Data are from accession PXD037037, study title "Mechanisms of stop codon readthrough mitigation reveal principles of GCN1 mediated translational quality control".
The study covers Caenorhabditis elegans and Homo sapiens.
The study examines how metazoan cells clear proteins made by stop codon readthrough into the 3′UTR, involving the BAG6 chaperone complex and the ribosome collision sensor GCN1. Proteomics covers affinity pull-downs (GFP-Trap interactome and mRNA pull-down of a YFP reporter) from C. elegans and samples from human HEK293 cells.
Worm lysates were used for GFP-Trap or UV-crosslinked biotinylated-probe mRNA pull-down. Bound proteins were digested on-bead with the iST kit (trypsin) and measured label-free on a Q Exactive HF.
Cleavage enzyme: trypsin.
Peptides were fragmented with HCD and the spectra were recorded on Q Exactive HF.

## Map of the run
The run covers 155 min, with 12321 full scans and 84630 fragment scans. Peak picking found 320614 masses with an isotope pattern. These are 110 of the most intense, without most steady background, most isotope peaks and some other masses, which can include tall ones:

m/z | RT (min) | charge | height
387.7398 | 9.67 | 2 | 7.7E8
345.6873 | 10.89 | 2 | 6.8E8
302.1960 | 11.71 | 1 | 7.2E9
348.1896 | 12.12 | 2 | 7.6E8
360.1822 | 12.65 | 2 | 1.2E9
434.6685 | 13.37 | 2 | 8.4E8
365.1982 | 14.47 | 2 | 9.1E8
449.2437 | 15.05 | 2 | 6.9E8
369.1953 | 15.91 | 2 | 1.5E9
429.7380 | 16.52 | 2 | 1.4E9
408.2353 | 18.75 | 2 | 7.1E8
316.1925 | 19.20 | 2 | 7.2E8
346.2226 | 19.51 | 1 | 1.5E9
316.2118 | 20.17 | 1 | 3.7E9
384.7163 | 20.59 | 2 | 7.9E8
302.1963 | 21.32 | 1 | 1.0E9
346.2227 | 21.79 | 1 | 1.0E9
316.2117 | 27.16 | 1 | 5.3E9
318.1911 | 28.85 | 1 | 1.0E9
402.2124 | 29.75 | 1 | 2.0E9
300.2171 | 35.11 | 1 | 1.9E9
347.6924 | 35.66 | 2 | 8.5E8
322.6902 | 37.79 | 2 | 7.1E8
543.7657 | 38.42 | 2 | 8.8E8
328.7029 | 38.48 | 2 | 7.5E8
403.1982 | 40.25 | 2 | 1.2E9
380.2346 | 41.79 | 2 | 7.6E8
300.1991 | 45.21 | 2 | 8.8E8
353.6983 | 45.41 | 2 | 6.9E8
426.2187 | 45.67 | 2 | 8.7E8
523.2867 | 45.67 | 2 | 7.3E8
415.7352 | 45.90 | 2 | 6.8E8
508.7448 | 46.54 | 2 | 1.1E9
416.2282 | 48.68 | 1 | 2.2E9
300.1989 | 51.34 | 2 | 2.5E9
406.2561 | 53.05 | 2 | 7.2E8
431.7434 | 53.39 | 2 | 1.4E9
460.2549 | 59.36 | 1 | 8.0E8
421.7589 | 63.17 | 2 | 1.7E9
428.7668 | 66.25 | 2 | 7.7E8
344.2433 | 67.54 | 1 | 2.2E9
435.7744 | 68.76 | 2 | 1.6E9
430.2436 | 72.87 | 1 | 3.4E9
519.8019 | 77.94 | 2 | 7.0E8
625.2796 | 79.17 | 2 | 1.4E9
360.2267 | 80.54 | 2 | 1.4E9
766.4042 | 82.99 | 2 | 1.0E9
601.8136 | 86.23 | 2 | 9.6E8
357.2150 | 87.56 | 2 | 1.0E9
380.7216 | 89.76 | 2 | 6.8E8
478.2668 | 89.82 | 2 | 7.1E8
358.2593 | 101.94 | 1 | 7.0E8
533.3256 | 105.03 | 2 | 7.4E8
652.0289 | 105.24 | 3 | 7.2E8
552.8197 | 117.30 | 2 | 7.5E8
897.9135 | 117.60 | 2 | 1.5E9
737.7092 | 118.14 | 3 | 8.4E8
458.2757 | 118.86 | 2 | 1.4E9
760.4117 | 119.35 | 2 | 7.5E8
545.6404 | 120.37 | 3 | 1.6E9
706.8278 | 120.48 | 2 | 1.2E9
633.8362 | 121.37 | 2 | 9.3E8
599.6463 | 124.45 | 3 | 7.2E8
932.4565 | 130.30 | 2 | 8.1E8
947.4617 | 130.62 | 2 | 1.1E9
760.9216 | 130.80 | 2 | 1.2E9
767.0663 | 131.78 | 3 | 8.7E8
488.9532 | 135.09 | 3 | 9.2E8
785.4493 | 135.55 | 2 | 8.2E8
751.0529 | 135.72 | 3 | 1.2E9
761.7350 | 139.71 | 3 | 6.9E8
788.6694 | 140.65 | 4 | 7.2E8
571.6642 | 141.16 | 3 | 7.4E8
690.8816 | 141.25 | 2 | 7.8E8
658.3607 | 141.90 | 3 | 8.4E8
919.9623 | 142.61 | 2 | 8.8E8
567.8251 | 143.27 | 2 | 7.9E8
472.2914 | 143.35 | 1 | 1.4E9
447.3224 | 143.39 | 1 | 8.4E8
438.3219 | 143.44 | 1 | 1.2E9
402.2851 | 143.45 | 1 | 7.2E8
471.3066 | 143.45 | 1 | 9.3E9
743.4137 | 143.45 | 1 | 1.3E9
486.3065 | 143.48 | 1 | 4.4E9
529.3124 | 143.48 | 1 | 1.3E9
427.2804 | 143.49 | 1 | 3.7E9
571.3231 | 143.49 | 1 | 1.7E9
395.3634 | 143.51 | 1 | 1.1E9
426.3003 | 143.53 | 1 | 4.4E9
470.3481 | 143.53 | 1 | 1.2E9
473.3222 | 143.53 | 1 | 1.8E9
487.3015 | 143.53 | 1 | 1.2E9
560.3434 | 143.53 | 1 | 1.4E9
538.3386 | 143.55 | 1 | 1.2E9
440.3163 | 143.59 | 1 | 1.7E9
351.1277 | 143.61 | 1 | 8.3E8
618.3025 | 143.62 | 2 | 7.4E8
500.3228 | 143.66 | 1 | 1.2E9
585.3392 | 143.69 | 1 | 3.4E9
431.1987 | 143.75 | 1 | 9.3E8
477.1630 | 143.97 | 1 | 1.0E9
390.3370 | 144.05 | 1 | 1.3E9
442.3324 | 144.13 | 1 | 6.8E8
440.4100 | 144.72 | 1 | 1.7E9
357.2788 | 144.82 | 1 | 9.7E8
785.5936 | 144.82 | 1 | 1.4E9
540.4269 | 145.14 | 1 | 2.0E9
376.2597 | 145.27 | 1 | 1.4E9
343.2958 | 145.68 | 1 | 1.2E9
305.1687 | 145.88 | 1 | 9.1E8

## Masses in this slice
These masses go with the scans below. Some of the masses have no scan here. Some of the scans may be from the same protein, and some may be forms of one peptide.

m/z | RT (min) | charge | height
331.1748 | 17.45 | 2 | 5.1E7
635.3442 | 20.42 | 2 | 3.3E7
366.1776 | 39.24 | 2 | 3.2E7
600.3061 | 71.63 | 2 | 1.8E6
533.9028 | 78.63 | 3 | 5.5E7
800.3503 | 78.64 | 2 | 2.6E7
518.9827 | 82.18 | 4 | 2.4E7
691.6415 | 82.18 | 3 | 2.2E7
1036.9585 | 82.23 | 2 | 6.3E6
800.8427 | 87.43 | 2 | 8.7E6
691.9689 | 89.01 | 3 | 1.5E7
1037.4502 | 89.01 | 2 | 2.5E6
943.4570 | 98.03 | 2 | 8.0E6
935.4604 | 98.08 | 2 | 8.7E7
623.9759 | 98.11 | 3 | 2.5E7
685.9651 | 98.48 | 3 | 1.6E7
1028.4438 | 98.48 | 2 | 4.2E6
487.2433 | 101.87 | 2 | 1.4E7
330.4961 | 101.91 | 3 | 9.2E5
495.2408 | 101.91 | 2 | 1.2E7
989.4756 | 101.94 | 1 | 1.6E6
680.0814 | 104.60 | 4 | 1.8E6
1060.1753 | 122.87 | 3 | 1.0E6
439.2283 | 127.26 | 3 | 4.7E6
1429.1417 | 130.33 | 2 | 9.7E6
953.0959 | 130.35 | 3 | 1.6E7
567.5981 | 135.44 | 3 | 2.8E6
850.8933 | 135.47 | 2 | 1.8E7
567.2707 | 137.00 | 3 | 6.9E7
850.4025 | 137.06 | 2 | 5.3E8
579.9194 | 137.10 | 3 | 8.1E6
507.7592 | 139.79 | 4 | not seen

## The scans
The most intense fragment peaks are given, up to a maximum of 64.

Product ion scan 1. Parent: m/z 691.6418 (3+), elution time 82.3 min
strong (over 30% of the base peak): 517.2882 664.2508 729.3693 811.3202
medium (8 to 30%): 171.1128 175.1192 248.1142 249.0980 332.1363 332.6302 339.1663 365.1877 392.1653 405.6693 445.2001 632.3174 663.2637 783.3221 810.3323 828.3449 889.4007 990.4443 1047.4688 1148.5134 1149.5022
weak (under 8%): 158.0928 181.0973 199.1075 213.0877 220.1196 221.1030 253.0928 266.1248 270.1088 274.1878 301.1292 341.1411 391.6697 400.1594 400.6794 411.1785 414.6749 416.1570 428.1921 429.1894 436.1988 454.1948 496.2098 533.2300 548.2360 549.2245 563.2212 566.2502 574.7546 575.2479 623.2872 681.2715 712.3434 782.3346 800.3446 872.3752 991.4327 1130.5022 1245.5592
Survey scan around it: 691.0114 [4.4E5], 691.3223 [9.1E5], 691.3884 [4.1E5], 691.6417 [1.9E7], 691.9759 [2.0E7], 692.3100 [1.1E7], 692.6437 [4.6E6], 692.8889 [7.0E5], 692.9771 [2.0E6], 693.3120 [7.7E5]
Peaks accounted for: y1 at 175.1192, y2 at 274.1878, y4 at 517.2882, y5 at 632.3174, y6 at 729.3693, y6++ at 365.1877, y7 at 889.4007, y7++ at 445.2001, y8 at 990.4443, y9 at 1047.4688, y10 at 1148.5134, y10++ at 574.7546, y11 at 1245.5592, y11++ at 623.2872, b2 at 266.1248, b3 at 429.1894, b4 at 566.2502, b5 at 681.2715, b5++ at 341.1411, b6 at 828.3449, b6++ at 414.6749, y1-NH3 at 158.0928, y6-NH3 at 712.3434, y7-NH3 at 872.3752, y7-H2O++ at 436.1988, y10-H2O at 1130.5022, b2-H2O at 248.1142, b2-NH3 at 249.0980, b3-H2O at 411.1785, b4-H2O at 548.2360, b4-NH3 at 549.2245, b5-H2O at 663.2637, b5-NH3 at 664.2508, b5-H2O++ at 332.1363, b5-NH3++ at 332.6302, b6-H2O at 810.3323, b6-NH3 at 811.3202, b6-H2O++ at 405.6693, b7-H2O++ at 454.1948, b9-H2O++ at 533.2300, a6 at 800.3446, internal PT-CO at 171.1128, internal PT-H2O at 181.0973, internal PT at 199.1075, internal PD at 213.0877, internal HD at 253.0928, internal PDG at 270.1088, internal HY at 301.1292, internal HDF at 400.1594, internal YHD at 416.1570, internal YHDF at 563.2212
ID: QHYHDFPTGTC[Carbamidomethyl]PDGWVR, 99%
From: C-type lectin domain-containing protein (clec-266, H2KZ07)

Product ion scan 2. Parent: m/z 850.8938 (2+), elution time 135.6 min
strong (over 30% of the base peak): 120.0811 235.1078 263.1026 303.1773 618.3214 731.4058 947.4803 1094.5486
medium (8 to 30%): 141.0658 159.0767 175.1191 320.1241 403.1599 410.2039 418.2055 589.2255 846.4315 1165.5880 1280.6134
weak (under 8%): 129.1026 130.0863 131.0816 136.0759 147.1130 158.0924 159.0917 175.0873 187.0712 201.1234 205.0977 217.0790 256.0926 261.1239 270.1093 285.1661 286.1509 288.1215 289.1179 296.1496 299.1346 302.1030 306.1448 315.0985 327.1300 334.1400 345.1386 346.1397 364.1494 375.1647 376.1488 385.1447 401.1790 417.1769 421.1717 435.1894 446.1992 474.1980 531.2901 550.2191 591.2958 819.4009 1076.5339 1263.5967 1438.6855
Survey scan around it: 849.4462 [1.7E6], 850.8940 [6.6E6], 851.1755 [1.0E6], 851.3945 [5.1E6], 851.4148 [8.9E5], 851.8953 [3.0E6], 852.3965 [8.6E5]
Peaks accounted for: y1 at 175.1191, y2 at 303.1773, y3 at 418.2055, y4 at 531.2901, y5 at 618.3214, y6 at 731.4058, y7 at 846.4315, y8 at 947.4803, y9 at 1094.5486, y10 at 1165.5880, y11 at 1280.6134, y13 at 1438.6855, b2 at 263.1026, b3 at 320.1241, b4 at 421.1717, y1-NH3 at 158.0924, y2-H2O at 285.1661, y2-NH3 at 286.1509, y3-NH3 at 401.1790, y9-H2O at 1076.5339, y11-NH3 at 1263.5967, b4-H2O at 403.1599, b6-H2O at 589.2255, a2 at 235.1078, internal GT-CO at 131.0816, internal GT-H2O at 141.0658, internal GT at 159.0767, internal N[Deamidated]A at 187.0712, internal IS at 201.1234, internal FG at 205.0977, internal TN[Deamidated]A-H2O at 270.1093, internal TN[Deamidated]A at 288.1215, internal FGT at 306.1448, internal N[Deamidated]AF at 334.1400, internal GTN[Deamidated]A at 345.1386, internal FTD-H2O at 346.1397, internal FTD at 364.1494, internal TN[Deamidated]AF at 435.1894, immonium F at 120.0811
ID: DFGTN[Deamidated]AFTDISLDQR, 99%
From: C-type lectin domain-containing protein (clec-266, H2KZ07)

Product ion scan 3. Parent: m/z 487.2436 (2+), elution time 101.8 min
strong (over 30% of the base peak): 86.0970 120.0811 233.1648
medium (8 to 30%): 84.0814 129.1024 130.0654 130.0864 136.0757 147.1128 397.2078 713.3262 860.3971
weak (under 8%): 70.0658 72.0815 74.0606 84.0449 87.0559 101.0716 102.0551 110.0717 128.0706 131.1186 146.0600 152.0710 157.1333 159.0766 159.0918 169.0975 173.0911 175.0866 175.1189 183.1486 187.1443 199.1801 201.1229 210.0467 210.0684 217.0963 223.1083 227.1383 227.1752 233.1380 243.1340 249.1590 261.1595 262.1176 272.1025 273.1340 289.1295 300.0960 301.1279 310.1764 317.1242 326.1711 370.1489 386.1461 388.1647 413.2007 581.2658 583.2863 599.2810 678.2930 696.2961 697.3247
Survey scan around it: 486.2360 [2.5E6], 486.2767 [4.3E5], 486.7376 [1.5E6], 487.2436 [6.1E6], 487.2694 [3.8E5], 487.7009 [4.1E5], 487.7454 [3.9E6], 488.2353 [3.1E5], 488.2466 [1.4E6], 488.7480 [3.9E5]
Peaks accounted for: y1 at 147.1128, y2 at 310.1764, y3 at 397.2078, y4 at 599.2810, y5 at 713.3262, y6 at 860.3971, b2 at 261.1595, y1-H2O at 129.1024, y1-NH3 at 130.0864, y4-H2O at 581.2658, y5-NH3 at 696.2961, a2 at 233.1648, internal FN at 262.1176, internal NW[Oxidation]-CO at 289.1295, internal NW[Oxidation] at 317.1242, immonium K-NH3 at 84.0814, immonium L/I at 86.0970, immonium N at 87.0559, immonium F at 120.0811, immonium Y at 136.0757, immonium W at 159.0918
ID: LFNW[Oxidation]SYK, 70%
From: C-type lectin domain-containing protein (clec-266, H2KZ07), if the peptide is right

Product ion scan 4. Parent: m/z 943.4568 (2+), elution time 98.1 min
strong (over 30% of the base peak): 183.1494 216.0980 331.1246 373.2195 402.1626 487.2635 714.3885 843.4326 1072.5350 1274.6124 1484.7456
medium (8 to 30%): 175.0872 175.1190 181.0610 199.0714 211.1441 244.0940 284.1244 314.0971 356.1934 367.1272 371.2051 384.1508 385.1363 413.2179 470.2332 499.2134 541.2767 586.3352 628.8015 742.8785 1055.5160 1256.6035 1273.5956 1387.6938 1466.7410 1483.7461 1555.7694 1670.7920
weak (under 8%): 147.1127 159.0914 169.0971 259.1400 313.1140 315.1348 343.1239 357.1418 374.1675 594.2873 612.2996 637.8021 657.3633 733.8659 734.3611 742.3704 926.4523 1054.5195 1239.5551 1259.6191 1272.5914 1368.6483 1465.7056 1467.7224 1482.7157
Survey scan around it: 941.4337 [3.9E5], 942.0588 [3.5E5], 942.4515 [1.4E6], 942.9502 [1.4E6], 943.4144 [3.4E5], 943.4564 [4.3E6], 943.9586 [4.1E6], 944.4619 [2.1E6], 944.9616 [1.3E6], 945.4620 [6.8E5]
Peaks accounted for: y1 at 175.1190, y3 at 373.2195, y4 at 487.2635, y5 at 586.3352, y6 at 657.3633, y7 at 714.3885, y8 at 843.4326, y10 at 1072.5350, y11 at 1274.6124, y11++ at 637.8021, y12 at 1387.6938, y13 at 1484.7456, y13++ at 742.8785, y14 at 1555.7694, b2 at 216.0980, b3 at 331.1246, b4 at 402.1626, b5 at 499.2134, b6 at 612.2996, y2-NH3 at 259.1400, y3-NH3 at 356.1934, y4-NH3 at 470.2332, y8-H2O++ at 413.2179, y10-H2O at 1054.5195, y10-NH3 at 1055.5160, y11-H2O at 1256.6035, y11-H2O++ at 628.8015, y13-H2O at 1466.7410, y13-NH3 at 1467.7224, y13-H2O++ at 733.8659, y13-NH3++ at 734.3611, b2-NH3 at 199.0714, b3-H2O at 313.1140, b3-NH3 at 314.0971, b4-H2O at 384.1508, b4-NH3 at 385.1363, b6-H2O at 594.2873, a4 at 374.1675, internal AP at 169.0971, internal PI-CO at 183.1494, internal PI at 211.1441, internal QD at 244.0940, internal DAP at 284.1244, internal PIW[Oxidation]Q at 541.2767, immonium W at 159.0914
ID: SQDAPIW[Oxidation]QTEGAVNPTR, 75%
From: C-type lectin domain-containing protein (clec-266, H2KZ07), if the peptide is right

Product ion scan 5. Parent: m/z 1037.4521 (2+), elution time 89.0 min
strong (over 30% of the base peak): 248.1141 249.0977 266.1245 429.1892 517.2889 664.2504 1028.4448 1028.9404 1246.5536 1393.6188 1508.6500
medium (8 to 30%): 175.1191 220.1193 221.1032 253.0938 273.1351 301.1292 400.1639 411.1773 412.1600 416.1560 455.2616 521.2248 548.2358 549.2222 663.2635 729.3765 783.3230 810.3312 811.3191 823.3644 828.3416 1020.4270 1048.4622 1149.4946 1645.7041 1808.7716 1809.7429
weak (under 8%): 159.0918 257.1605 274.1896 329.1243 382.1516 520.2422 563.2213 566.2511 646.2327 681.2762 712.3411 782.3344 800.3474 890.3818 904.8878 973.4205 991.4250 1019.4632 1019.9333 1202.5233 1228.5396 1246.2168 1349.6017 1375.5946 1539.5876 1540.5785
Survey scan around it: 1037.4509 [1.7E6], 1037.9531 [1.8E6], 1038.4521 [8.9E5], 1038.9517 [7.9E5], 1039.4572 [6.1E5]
Peaks accounted for: no ion series assigned
ID: not identified

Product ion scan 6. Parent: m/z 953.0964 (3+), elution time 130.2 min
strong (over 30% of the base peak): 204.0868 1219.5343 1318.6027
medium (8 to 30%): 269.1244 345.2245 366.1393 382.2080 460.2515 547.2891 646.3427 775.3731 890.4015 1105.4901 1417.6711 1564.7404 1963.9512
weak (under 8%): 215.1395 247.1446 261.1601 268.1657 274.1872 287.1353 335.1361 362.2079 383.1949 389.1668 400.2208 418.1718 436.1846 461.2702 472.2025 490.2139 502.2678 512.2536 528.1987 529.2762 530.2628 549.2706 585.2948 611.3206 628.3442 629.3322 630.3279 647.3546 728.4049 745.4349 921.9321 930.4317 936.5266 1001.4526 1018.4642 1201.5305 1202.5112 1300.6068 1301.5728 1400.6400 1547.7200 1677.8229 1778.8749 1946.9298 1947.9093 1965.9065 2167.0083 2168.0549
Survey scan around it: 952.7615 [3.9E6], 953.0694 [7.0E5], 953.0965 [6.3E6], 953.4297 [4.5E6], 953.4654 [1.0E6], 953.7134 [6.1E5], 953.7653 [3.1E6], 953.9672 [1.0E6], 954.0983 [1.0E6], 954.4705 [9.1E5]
Peaks accounted for: no ion series assigned
ID: unassigned

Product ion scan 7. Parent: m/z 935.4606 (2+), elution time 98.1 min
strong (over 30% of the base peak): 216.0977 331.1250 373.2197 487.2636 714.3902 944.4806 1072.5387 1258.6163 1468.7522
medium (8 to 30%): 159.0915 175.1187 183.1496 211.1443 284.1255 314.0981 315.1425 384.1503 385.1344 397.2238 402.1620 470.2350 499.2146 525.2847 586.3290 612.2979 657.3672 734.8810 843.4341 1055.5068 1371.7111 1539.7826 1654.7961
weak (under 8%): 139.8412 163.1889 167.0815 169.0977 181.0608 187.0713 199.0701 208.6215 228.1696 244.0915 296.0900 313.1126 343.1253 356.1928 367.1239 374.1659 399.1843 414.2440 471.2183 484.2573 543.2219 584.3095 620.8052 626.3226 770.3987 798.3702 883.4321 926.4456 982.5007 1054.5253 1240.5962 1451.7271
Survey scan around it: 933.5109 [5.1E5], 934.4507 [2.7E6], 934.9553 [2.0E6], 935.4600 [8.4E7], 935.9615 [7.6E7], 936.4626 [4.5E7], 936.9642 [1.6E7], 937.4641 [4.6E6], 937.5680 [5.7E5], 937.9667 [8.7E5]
Peaks accounted for: y1 at 175.1187, y3 at 373.2197, y4 at 487.2636, y5 at 586.3290, y6 at 657.3672, y7 at 714.3902, y8 at 843.4341, y9 at 944.4806, y10 at 1072.5387, y11 at 1258.6163, y12 at 1371.7111, y13 at 1468.7522, y13++ at 734.8810, y14 at 1539.7826, y14++ at 770.3987, b2 at 216.0977, b3 at 331.1250, b4 at 402.1620, b5 at 499.2146, b6 at 612.2979, b7 at 798.3702, y3-NH3 at 356.1928, y4-NH3 at 470.2350, y10-H2O at 1054.5253, y10-NH3 at 1055.5068, y11-H2O at 1240.5962, y11-H2O++ at 620.8052, y13-NH3 at 1451.7271, y16-NH3++ at 883.4321, b2-NH3 at 199.0701, b3-H2O at 313.1126, b3-NH3 at 314.0981, b4-H2O at 384.1503, b4-NH3 at 385.1344, a4 at 374.1659, a5 at 471.2183, internal AP at 169.0977, internal PI-CO at 183.1496, internal DA at 187.0713, internal PI at 211.1443, internal QD at 244.0915, internal DAP at 284.1255, internal WQ at 315.1425, internal PIW at 397.2238, internal PIWQ at 525.2847, immonium W at 159.0915
ID: SQDAPIWQTEGAVNPTR, 99%
From: C-type lectin domain-containing protein (clec-266, H2KZ07)

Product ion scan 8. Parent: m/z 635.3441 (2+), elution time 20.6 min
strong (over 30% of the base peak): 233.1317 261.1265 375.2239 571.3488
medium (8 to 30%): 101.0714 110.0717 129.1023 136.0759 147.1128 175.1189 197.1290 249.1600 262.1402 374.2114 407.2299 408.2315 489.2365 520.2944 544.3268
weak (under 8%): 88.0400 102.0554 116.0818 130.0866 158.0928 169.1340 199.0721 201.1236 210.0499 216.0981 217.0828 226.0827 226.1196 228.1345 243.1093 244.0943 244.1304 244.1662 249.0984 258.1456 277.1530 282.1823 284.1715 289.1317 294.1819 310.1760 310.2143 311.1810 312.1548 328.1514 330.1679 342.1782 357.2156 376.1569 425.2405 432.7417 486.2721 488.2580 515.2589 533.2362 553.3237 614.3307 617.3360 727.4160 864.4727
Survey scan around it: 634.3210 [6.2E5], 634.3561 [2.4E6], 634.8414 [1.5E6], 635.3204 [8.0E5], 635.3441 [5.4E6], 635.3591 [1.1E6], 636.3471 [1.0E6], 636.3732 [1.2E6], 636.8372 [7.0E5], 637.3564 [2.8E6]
Peaks accounted for: y1 at 147.1128, y2 at 284.1715, y4 at 486.2721, y5 at 614.3307, y6 at 727.4160, y7 at 864.4727, y7++ at 432.7417, y9++ at 553.3237, b2 at 277.1530, y1-H2O at 129.1023, y1-NH3 at 130.0866, y8-NH3++ at 488.2580, a2 at 249.1600, immonium Q at 101.0714, immonium H at 110.0717, immonium Y at 136.0759
ID: YLQHLQTTHK picked at isotope +1, 95%
From: MOG interacting and ectopic P-granules protein 1 (mep-1, Q21502)

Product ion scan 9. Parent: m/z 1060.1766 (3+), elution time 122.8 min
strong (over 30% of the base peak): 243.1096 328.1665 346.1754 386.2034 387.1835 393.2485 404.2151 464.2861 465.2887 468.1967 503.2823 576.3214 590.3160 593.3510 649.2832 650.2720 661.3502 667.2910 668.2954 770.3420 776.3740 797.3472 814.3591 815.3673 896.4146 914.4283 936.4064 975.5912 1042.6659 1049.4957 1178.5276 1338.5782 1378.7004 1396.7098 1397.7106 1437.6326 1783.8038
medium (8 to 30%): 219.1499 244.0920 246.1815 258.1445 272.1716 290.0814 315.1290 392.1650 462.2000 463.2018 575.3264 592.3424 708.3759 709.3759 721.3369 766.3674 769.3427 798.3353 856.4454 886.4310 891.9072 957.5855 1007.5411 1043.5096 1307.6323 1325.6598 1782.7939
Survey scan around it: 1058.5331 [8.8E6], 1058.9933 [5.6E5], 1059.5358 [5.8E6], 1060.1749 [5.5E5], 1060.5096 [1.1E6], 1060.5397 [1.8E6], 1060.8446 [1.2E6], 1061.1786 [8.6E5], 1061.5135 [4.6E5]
Peaks accounted for: y3 at 404.2151, y4 at 503.2823, y5 at 590.3160, y6 at 661.3502, y7 at 776.3740, y8 at 936.4064, y9 at 1049.4957, y10 at 1178.5276, y11 at 1338.5782, y12 at 1437.6326, y15 at 1782.7939, y15++ at 891.9072, b10 at 1007.5411, b14 at 1325.6598, b15 at 1396.7098, y2-H2O at 258.1445, y3-H2O at 386.2034, y3-NH3 at 387.1835, b15-H2O at 1378.7004, internal PTF-H2O at 328.1665, internal PTF at 346.1754, b15 isotope at 1397.7106, y15 isotope at 1783.8038
ID: LVTTPSHATVGSSSAPTFVC[Carbamidomethyl]EIC[Carbamidomethyl]DASVQEK, 90%
From: MOG interacting and ectopic P-granules protein 1 (mep-1, Q21502)

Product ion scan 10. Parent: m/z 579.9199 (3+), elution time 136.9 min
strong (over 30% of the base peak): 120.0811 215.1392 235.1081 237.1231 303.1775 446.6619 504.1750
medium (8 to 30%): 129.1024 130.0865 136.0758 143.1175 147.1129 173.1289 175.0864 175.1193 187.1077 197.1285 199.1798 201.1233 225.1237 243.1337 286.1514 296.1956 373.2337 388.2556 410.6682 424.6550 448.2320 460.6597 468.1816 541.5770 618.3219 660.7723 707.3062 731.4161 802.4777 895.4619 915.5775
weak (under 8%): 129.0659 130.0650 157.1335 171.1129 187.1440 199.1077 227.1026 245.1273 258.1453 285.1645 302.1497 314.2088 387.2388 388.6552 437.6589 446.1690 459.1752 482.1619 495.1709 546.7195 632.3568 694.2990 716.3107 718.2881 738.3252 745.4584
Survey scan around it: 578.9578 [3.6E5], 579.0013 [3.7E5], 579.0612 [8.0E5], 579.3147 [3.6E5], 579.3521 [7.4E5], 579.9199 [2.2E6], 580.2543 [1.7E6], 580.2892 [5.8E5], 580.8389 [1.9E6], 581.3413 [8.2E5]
Peaks accounted for: y1 at 175.1193, y2 at 303.1775, y5 at 618.3219, y6 at 731.4161, y13++ at 738.3252, y14+++ at 541.5770, y2-NH3 at 286.1514, a2 at 235.1081, internal ISL-H2O at 296.1956, internal ISL at 314.2088, immonium F at 120.0811
ID: DFGTNAFTDISLDQR with a calcium ion in place of two protons (+37.947 Da) (unlocalised), 40%
From: C-type lectin domain-containing protein (clec-266, H2KZ07), if the peptide is right

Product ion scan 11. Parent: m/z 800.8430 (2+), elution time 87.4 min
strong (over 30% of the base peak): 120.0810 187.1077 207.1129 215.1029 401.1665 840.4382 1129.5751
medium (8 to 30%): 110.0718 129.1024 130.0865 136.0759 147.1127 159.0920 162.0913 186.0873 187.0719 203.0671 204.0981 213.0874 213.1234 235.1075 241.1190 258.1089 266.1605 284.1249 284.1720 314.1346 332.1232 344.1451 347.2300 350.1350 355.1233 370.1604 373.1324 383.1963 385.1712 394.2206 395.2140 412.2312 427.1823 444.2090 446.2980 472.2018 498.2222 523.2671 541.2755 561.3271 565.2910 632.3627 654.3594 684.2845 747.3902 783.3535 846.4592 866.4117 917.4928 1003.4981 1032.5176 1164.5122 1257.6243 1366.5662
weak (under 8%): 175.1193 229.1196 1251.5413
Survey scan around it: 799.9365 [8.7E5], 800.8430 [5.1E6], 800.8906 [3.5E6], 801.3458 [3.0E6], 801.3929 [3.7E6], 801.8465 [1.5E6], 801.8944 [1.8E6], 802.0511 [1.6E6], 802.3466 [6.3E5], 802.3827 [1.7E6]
Peaks accounted for: no ion series assigned
ID: not identified

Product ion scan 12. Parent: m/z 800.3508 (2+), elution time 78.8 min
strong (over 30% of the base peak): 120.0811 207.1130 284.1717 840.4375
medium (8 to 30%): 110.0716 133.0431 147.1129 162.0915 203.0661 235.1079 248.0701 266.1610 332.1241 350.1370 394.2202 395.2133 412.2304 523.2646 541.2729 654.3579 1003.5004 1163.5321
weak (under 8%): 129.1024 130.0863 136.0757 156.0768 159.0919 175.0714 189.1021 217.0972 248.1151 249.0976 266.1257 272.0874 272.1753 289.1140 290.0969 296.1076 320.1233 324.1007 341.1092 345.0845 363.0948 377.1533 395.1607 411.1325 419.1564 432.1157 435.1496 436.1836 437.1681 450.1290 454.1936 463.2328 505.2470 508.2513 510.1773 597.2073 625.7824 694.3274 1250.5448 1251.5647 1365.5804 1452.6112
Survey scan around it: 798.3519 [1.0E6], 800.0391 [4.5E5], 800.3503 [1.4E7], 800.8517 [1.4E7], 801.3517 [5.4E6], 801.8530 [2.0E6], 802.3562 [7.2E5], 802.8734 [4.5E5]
Peaks accounted for: y1 at 147.1129, y2 at 284.1717, y3 at 412.2304, y4 at 541.2729, y5 at 654.3579, y6 at 840.4375, y7 at 1003.5004, y8 at 1163.5321, y9++ at 625.7824, y10 at 1365.5804, y11 at 1452.6112, b2 at 235.1079, b3 at 350.1370, b4 at 437.1681, y1-H2O at 129.1024, y1-NH3 at 130.0863, y2-H2O at 266.1610, y3-H2O at 394.2202, y4-H2O at 523.2646, b2-H2O at 217.0972, b3-H2O at 332.1241, b4-H2O at 419.1564, a2 at 207.1130, internal SD-CO at 175.0714, internal SD at 203.0661, internal SC[Carbamidomethyl] at 248.0701, internal QH at 266.1257, internal SDS-H2O at 272.0874, internal SDS at 290.0969, internal C[Carbamidomethyl]Y-CO at 296.1076, internal C[Carbamidomethyl]Y at 324.1007, internal DSC[Carbamidomethyl]-H2O at 345.0845, internal DSC[Carbamidomethyl] at 363.0948, internal SC[Carbamidomethyl]Y at 411.1325, internal SDSC[Carbamidomethyl] at 450.1290, internal YWI at 463.2328, internal IEQH at 508.2513, internal C[Carbamidomethyl]YW at 510.1773, immonium H at 110.0716, immonium F at 120.0811, immonium C(cam) at 133.0431, immonium Y at 136.0757, immonium W at 159.0919
ID: FSDSC[Carbamidomethyl]YWIEQHK, 99%
From: C-type lectin domain-containing protein (clec-266, H2KZ07)

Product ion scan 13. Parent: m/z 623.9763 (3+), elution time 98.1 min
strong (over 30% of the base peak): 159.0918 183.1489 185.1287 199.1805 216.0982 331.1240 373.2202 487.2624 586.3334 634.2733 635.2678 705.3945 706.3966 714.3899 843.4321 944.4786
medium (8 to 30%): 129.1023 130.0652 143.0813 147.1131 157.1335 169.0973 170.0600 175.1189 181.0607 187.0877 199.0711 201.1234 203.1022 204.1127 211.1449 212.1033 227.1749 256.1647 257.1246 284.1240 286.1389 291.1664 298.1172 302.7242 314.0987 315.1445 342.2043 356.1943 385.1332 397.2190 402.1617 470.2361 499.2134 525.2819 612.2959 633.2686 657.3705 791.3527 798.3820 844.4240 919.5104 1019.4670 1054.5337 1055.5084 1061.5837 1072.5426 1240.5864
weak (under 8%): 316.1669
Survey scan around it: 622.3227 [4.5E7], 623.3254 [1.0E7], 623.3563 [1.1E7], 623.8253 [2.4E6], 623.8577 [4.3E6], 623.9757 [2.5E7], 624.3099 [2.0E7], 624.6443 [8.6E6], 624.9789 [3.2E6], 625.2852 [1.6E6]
Same neutral mass as scan 7, in a different charge state and at about the same time. Shared peaks include scan 7's y3, y4, y5, y6, y7, y8, y9 and y10.
Peaks accounted for: y1 at 175.1189, y3 at 373.2202, y4 at 487.2624, y5 at 586.3334, y6 at 657.3705, y7 at 714.3899, y8 at 843.4321, y9 at 944.4786, y10 at 1072.5426, b2 at 216.0982, b3 at 331.1240, b4 at 402.1617, b5 at 499.2134, b6 at 612.2959, b7 at 798.3820, y3-NH3 at 356.1943, y4-NH3 at 470.2361, y10-H2O at 1054.5337, y10-NH3 at 1055.5084, b2-NH3 at 199.0711, b3-NH3 at 314.0987, b4-NH3 at 385.1332, internal AP at 169.0973, internal PI-CO at 183.1489, internal PI at 211.1449, internal NP at 212.1033, internal DAP at 284.1240, internal WQ at 315.1445, internal PIWQ at 525.2819, immonium W at 159.0918
ID: SQDAPIWQTEGAVNPTR, 99%
From: C-type lectin domain-containing protein (clec-266, H2KZ07)

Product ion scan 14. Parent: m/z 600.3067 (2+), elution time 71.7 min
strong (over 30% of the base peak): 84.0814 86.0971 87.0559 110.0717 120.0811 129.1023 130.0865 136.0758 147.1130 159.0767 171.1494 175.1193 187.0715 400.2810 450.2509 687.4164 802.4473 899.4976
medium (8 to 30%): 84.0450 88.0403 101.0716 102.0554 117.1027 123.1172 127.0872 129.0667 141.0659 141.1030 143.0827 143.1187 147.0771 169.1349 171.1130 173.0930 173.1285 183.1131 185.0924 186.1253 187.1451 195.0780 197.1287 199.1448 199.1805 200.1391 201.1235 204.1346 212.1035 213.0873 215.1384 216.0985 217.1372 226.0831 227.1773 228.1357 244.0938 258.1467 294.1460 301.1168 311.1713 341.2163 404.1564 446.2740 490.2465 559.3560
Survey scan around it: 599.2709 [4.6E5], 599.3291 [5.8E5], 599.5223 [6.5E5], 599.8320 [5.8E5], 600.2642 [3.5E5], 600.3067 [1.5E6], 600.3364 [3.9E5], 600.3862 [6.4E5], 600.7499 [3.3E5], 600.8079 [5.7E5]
Peaks accounted for: y1 at 175.1193, y4 at 446.2740, y5 at 559.3560, y7 at 687.4164, y8 at 802.4473, y9 at 899.4976, y9++ at 450.2509, b2 at 187.0715, b3 at 301.1168, a2 at 159.0767, internal DGA at 244.0938, immonium E-H2O at 84.0450, immonium L/I at 86.0971, immonium N at 87.0559, immonium D at 88.0403, immonium E at 102.0554
ID: GENPDGALSLAR, 99%
From: DNA replication complex GINS protein PSF3 (psf-3, Q9BL54)

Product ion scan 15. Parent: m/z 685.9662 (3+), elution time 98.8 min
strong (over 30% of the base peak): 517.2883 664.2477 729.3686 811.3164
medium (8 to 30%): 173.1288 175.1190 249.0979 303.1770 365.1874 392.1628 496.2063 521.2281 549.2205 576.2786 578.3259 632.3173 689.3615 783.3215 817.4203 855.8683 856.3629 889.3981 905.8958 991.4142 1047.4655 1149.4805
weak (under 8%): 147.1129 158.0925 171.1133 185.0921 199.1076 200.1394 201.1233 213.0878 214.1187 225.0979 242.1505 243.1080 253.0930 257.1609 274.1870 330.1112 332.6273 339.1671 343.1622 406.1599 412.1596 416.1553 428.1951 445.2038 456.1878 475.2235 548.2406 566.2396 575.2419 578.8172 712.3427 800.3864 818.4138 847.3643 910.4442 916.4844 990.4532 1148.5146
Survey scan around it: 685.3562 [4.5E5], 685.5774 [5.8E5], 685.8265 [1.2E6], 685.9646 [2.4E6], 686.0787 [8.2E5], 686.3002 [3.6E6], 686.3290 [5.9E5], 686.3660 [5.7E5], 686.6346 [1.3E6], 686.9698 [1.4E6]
Compared with scan 1, the neutral mass is about 17.03 Da lighter. Shared peaks include that scan's y5, y6, y6++, y7, y7++, y8, y9 and y10. Moved by the same mass, divided by the ion's charge: scan 1's b2 to 249.0979, b3 to 412.1596, b4 to 549.2205, b5 to 664.2477, b5++ to 332.6273.
Peaks accounted for: y1 at 175.1190, y2 at 274.1870, y4 at 517.2883, y5 at 632.3173, y6 at 729.3686, y6++ at 365.1874, y7 at 889.3981, y7++ at 445.2038, y8 at 990.4532, y9 at 1047.4655, y10 at 1148.5146, b2 at 249.0979, b3 at 412.1596, b4 at 549.2205, b5 at 664.2477, b5++ at 332.6273, b6 at 811.3164, b6++ at 406.1599, y1-NH3 at 158.0925, y2-NH3 at 257.1609, y6-NH3 at 712.3427, b8-H2O at 991.4142, b8-H2O++ at 496.2063, b10-H2O at 1149.4805, b10-H2O++ at 575.2419, a4 at 521.2281, a6 at 783.3215, internal PT-CO at 171.1133, internal PD-CO at 185.0921, internal PT at 199.1076, internal PD at 213.0878, internal HD-CO at 225.0979, internal HD at 253.0930, internal YHD at 416.1553, internal PDGW at 456.1878
ID: [Gln->pyro-Glu]-QHYHDFPTGTC[Carbamidomethyl]PDGWVR, 99%
From: C-type lectin domain-containing protein (clec-266, H2KZ07)

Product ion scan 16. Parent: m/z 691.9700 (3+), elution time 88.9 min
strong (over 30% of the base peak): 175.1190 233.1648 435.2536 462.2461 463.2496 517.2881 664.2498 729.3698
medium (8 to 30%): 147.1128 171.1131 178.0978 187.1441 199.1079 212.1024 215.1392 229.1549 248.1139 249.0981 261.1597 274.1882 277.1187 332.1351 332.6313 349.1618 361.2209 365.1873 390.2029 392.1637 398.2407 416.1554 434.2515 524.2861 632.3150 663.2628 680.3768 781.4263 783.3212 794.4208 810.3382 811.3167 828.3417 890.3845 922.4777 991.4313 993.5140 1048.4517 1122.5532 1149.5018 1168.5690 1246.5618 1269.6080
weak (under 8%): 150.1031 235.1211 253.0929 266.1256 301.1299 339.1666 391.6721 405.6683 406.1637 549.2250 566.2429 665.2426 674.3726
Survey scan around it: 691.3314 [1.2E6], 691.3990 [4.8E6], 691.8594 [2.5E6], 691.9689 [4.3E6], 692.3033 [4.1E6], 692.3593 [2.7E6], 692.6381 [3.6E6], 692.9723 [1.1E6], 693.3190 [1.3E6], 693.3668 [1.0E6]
Peaks accounted for: no ion series assigned
ID: not identified

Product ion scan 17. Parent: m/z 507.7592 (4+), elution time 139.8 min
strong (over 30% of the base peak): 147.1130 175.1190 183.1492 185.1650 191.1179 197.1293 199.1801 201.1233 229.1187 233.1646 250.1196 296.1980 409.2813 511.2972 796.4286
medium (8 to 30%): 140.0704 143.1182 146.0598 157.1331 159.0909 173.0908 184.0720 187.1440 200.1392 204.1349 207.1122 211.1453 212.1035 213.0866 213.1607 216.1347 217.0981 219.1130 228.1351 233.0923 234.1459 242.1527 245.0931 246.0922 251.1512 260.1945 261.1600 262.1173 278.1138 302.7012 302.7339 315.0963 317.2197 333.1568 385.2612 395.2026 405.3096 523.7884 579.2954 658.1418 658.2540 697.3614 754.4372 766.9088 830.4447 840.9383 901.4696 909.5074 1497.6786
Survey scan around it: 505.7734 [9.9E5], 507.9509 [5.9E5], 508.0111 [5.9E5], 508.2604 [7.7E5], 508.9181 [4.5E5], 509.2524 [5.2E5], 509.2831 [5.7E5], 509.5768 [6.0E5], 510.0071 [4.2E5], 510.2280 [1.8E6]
Peaks accounted for: y1 at 147.1130, y4 at 511.2972, y6 at 697.3614, y7 at 796.4286, y8 at 909.5074, y9++ at 523.7884, y13++ at 766.9088, b2 at 278.1138, y10-NH3++ at 579.2954, a2 at 250.1196, internal AFN at 333.1568
ID: NYAFNMLQHLVADHQVK, 99%
From: MOG interacting and ectopic P-granules protein 1 (mep-1, Q21502)

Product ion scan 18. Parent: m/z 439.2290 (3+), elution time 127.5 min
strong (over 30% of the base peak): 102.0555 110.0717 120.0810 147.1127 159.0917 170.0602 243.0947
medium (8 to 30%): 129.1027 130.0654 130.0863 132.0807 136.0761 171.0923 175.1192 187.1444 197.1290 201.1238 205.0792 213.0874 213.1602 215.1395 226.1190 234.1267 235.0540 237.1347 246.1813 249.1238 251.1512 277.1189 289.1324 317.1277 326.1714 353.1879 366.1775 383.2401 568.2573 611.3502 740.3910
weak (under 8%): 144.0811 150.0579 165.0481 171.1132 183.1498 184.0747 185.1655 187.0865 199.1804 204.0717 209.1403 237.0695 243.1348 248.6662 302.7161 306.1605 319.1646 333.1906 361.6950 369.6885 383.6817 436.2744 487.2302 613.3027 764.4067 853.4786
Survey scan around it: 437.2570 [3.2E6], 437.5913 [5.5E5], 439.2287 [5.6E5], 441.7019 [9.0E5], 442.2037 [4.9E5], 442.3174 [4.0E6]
Peaks accounted for: y1 at 147.1127, y2 at 246.1813, y3 at 383.2401, y4++ at 248.6662, y5 at 611.3502, y6 at 740.3910, y7 at 853.4786, y1-H2O at 129.1027, y1-NH3 at 130.0863, y6-H2O++ at 361.6950, a2 at 306.1605, internal DLH at 366.1775, immonium E at 102.0555, immonium H at 110.0717, immonium F at 120.0810, immonium W at 159.0917
ID: WFELEDLHVK, 99%
From: Ubiquitin carboxyl-terminal hydrolase 39 (usp-39, O44787)

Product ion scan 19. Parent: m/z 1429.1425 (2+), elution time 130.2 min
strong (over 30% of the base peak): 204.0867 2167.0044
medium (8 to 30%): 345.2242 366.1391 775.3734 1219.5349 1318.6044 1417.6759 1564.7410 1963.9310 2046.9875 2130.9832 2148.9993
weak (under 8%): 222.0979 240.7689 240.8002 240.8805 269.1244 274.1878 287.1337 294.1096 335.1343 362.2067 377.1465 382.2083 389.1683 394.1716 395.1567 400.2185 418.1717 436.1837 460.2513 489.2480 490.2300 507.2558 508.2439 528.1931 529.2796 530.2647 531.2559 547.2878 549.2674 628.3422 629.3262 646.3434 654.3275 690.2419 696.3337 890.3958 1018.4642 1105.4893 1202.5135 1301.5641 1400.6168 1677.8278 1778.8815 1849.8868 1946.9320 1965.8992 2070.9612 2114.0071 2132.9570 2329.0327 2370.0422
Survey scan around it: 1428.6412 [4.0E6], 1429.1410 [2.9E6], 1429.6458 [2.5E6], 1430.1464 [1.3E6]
Peaks accounted for: y2 at 274.1878, y3 at 345.2242, y4 at 460.2513, y6 at 775.3734, y7 at 890.3958, y8 at 1018.4642, y9 at 1105.4893, y10 at 1219.5349, y12 at 1417.6759, y13 at 1564.7410, y14 at 1677.8278, y15 at 1778.8815, y16 at 1849.8868, b3 at 287.1337, b4 at 400.2185, b5 at 547.2878, y10-NH3 at 1202.5135, y11-NH3 at 1301.5641, b3-H2O at 269.1244, b4-H2O at 382.2083, b5-H2O at 529.2796, b5-NH3 at 530.2647, b6-H2O at 628.3422, b6-NH3 at 629.3262, oxonium HexNAc at 204.0867, oxonium HexHexNAc at 366.1391, oxonium Hex2HexNAc at 528.1931, Y0 at 1963.9310, Y1 at 2167.0044, internal TLF at 362.2067
ID: N[Glycan:HexNAc2Hex3]ATLFVVNSQDEWDAVR picked at isotope +1, 90%
From: C-type lectin domain-containing protein (clec-266, H2KZ07)

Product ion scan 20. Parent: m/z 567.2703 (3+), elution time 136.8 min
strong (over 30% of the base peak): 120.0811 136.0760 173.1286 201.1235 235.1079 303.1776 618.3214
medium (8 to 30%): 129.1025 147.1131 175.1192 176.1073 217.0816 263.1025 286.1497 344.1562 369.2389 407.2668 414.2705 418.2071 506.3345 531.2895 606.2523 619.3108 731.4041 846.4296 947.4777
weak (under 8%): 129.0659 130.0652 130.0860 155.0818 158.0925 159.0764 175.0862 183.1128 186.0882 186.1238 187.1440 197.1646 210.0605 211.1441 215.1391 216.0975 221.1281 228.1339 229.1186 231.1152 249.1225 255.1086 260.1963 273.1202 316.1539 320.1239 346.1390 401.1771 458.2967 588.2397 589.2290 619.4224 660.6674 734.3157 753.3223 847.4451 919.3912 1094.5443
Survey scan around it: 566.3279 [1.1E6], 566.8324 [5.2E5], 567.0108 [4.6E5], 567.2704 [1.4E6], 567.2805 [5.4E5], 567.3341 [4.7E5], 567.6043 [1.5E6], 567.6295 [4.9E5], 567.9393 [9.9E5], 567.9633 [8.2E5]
Relative to scan 2, the neutral mass is about 0.98 Da lighter. The peaks in common include that scan's y2, y3, y4, y5, y6, y7, y8 and y9.
Peaks accounted for: y1 at 175.1192, y2 at 303.1776, y3 at 418.2071, y4 at 531.2895, y5 at 618.3214, y6 at 731.4041, y7 at 846.4296, y8 at 947.4777, y9 at 1094.5443, b2 at 263.1025, b3 at 320.1239, b6 at 606.2523, b7 at 753.3223, y1-NH3 at 158.0925, y2-NH3 at 286.1497, y3-NH3 at 401.1771, b6-H2O at 588.2397, b6-NH3 at 589.2290, a2 at 235.1079, internal GT at 159.0764, internal IS-CO at 173.1286, internal IS-H2O at 183.1128, internal NA at 186.0882, internal IS at 201.1235, internal TN at 216.0975, internal TD at 217.0816, internal FT-CO at 221.1281, internal DI at 229.1186, internal FT-H2O at 231.1152, internal FT at 249.1225, internal GTN-H2O at 255.1086, internal GTN at 273.1202, internal GTNA at 344.1562, immonium F at 120.0811
ID: DFGTNAFTDISLDQR, 99%
From: C-type lectin domain-containing protein (clec-266, H2KZ07)

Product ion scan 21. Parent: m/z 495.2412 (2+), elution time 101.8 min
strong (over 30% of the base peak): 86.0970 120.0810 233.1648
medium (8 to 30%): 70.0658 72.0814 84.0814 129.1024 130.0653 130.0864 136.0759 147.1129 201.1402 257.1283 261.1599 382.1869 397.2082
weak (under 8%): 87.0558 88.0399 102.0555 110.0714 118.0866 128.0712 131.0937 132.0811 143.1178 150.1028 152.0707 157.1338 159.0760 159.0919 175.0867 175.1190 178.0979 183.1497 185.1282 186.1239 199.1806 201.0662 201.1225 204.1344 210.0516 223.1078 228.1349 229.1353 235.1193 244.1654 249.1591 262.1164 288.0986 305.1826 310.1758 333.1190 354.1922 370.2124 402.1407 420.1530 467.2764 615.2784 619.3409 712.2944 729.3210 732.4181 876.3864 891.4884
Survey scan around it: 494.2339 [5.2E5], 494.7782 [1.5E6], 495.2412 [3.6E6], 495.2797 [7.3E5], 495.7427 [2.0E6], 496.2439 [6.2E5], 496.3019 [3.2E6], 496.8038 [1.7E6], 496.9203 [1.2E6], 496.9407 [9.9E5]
Peaks accounted for: y1 at 147.1129, y2 at 310.1758, y3 at 397.2082, y4 at 615.2784, y5 at 729.3210, y6 at 876.3864, b2 at 261.1599, y1-H2O at 129.1024, y1-NH3 at 130.0864, y5-NH3 at 712.2944, a2 at 233.1648, internal FN at 262.1164, internal NW[Dioxidation] at 333.1190, internal NW[Dioxidation]S-H2O at 402.1407, internal NW[Dioxidation]S at 420.1530, immonium K-NH3 at 84.0814, immonium L/I at 86.0970, immonium N at 87.0558, immonium F at 120.0810, immonium Y at 136.0759, immonium W at 159.0919
ID: LFNW[Dioxidation]SYK, 90%
From: C-type lectin domain-containing protein (clec-266, H2KZ07)

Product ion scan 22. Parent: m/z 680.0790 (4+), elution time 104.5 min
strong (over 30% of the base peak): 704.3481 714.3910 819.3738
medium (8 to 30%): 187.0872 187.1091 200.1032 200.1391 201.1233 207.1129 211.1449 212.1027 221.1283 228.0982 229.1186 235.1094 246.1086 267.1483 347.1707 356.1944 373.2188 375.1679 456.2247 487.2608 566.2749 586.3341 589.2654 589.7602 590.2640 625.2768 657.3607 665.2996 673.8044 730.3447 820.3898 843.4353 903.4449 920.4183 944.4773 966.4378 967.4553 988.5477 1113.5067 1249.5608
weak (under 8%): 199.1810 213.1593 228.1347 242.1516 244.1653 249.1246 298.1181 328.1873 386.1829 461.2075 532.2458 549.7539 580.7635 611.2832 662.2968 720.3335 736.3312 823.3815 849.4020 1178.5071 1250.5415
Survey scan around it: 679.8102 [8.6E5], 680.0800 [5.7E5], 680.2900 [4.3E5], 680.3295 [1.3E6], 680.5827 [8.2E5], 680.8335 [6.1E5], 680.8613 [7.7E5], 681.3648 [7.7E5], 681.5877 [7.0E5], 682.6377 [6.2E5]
Against scan 13, this peptide measures about 847.38 Da heavier. Shared peaks include scan 13's y3, y4, y5, y6, y7, y8 and y9. Shifted by that mass: scan 13's b3 to 1178.5071 (b9 here), b4 to 1249.5608 (b10 here).
Peaks accounted for: y3 at 373.2188, y4 at 487.2608, y5 at 586.3341, y6 at 657.3607, y7 at 714.3910, y8 at 843.4353, y9 at 944.4773, b2 at 249.1246, b3 at 386.1829, b5 at 662.2968, b8++ at 532.2458, b9 at 1178.5071, b9++ at 589.7602, b10 at 1249.5608, b10++ at 625.2768, b11++ at 673.8044, b12++ at 730.3447, b13++ at 823.3815, y3-NH3 at 356.1944, b9-H2O++ at 580.7635, b11-NH3++ at 665.2996, a2 at 221.1283, internal GAV at 228.1347, b9++ isotope at 590.2640
ID: FTHFEK[Carboxymethyl]SQDAPIWQTEGAVNPTR, 70%
From: C-type lectin domain-containing protein (clec-266, H2KZ07), if the peptide is right

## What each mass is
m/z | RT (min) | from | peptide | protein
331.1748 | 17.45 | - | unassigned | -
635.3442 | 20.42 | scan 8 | YLQHLQTTHK picked at isotope +1 | mep-1
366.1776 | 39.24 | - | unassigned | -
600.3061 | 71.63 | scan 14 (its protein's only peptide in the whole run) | GENPDGALSLAR | psf-3 (rests on one peptide)
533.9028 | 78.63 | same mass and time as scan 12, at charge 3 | FSDSC[Carbamidomethyl]YWIEQHK | clec-266
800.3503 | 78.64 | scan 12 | FSDSC[Carbamidomethyl]YWIEQHK | clec-266
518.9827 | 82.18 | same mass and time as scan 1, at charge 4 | QHYHDFPTGTC[Carbamidomethyl]PDGWVR | clec-266
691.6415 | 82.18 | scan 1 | QHYHDFPTGTC[Carbamidomethyl]PDGWVR | clec-266
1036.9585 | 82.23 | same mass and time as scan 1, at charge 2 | QHYHDFPTGTC[Carbamidomethyl]PDGWVR | clec-266
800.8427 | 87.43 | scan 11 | unassigned | -
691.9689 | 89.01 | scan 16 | unassigned | -
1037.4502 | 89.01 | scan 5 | unassigned | -
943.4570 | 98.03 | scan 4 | SQDAPIW[Oxidation]QTEGAVNPTR (uncertain) | clec-266, if the peptide is right
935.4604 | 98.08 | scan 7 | SQDAPIWQTEGAVNPTR | clec-266
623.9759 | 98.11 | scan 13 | SQDAPIWQTEGAVNPTR | clec-266
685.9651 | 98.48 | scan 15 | [Gln->pyro-Glu]-QHYHDFPTGTC[Carbamidomethyl]PDGWVR | clec-266
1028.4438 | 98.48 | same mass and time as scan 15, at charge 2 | [Gln->pyro-Glu]-QHYHDFPTGTC[Carbamidomethyl]PDGWVR | clec-266
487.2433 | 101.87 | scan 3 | LFNW[Oxidation]SYK (uncertain) | clec-266, if the peptide is right
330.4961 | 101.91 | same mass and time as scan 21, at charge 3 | LFNW[Dioxidation]SYK | clec-266
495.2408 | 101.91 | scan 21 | LFNW[Dioxidation]SYK | clec-266
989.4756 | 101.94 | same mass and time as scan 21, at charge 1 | LFNW[Dioxidation]SYK | clec-266
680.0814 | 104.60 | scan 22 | FTHFEK[Carboxymethyl]SQDAPIWQTEGAVNPTR (uncertain) | clec-266, if the peptide is right
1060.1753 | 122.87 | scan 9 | LVTTPSHATVGSSSAPTFVC[Carbamidomethyl]EIC[Carbamidomethyl]DASVQEK | mep-1
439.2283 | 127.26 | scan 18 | WFELEDLHVK | usp-39
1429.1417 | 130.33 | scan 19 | N[Glycan:HexNAc2Hex3]ATLFVVNSQDEWDAVR picked at isotope +1 | clec-266
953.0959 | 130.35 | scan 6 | unassigned | -
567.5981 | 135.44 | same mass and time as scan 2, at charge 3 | DFGTN[Deamidated]AFTDISLDQR | clec-266
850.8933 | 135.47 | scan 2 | DFGTN[Deamidated]AFTDISLDQR | clec-266
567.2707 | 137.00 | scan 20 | DFGTNAFTDISLDQR | clec-266
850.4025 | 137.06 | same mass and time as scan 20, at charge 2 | DFGTNAFTDISLDQR | clec-266
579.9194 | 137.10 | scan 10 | DFGTNAFTDISLDQR with a calcium ion in place of two protons (+37.947 Da); the site is not settled (only a guess) | clec-266, if the peptide is right
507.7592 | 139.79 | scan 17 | NYAFNMLQHLVADHQVK | mep-1

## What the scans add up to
- Scans 1, 2, 7, 12, 13, 15, 19, 20 and 21: 6 peptides of C-type lectin domain-containing protein (clec-266, H2KZ07). These scans cover residues 62-112, 126-142 and 164-180 of its 248 residues. Scans 3, 4, 10 and 22 may belong here too.
- Scans 8, 9 and 17: 3 peptides of MOG interacting and ectopic P-granules protein 1 (mep-1, Q21502). These scans cover residues 696-725, 728-737 and 802-818 of its 870 residues.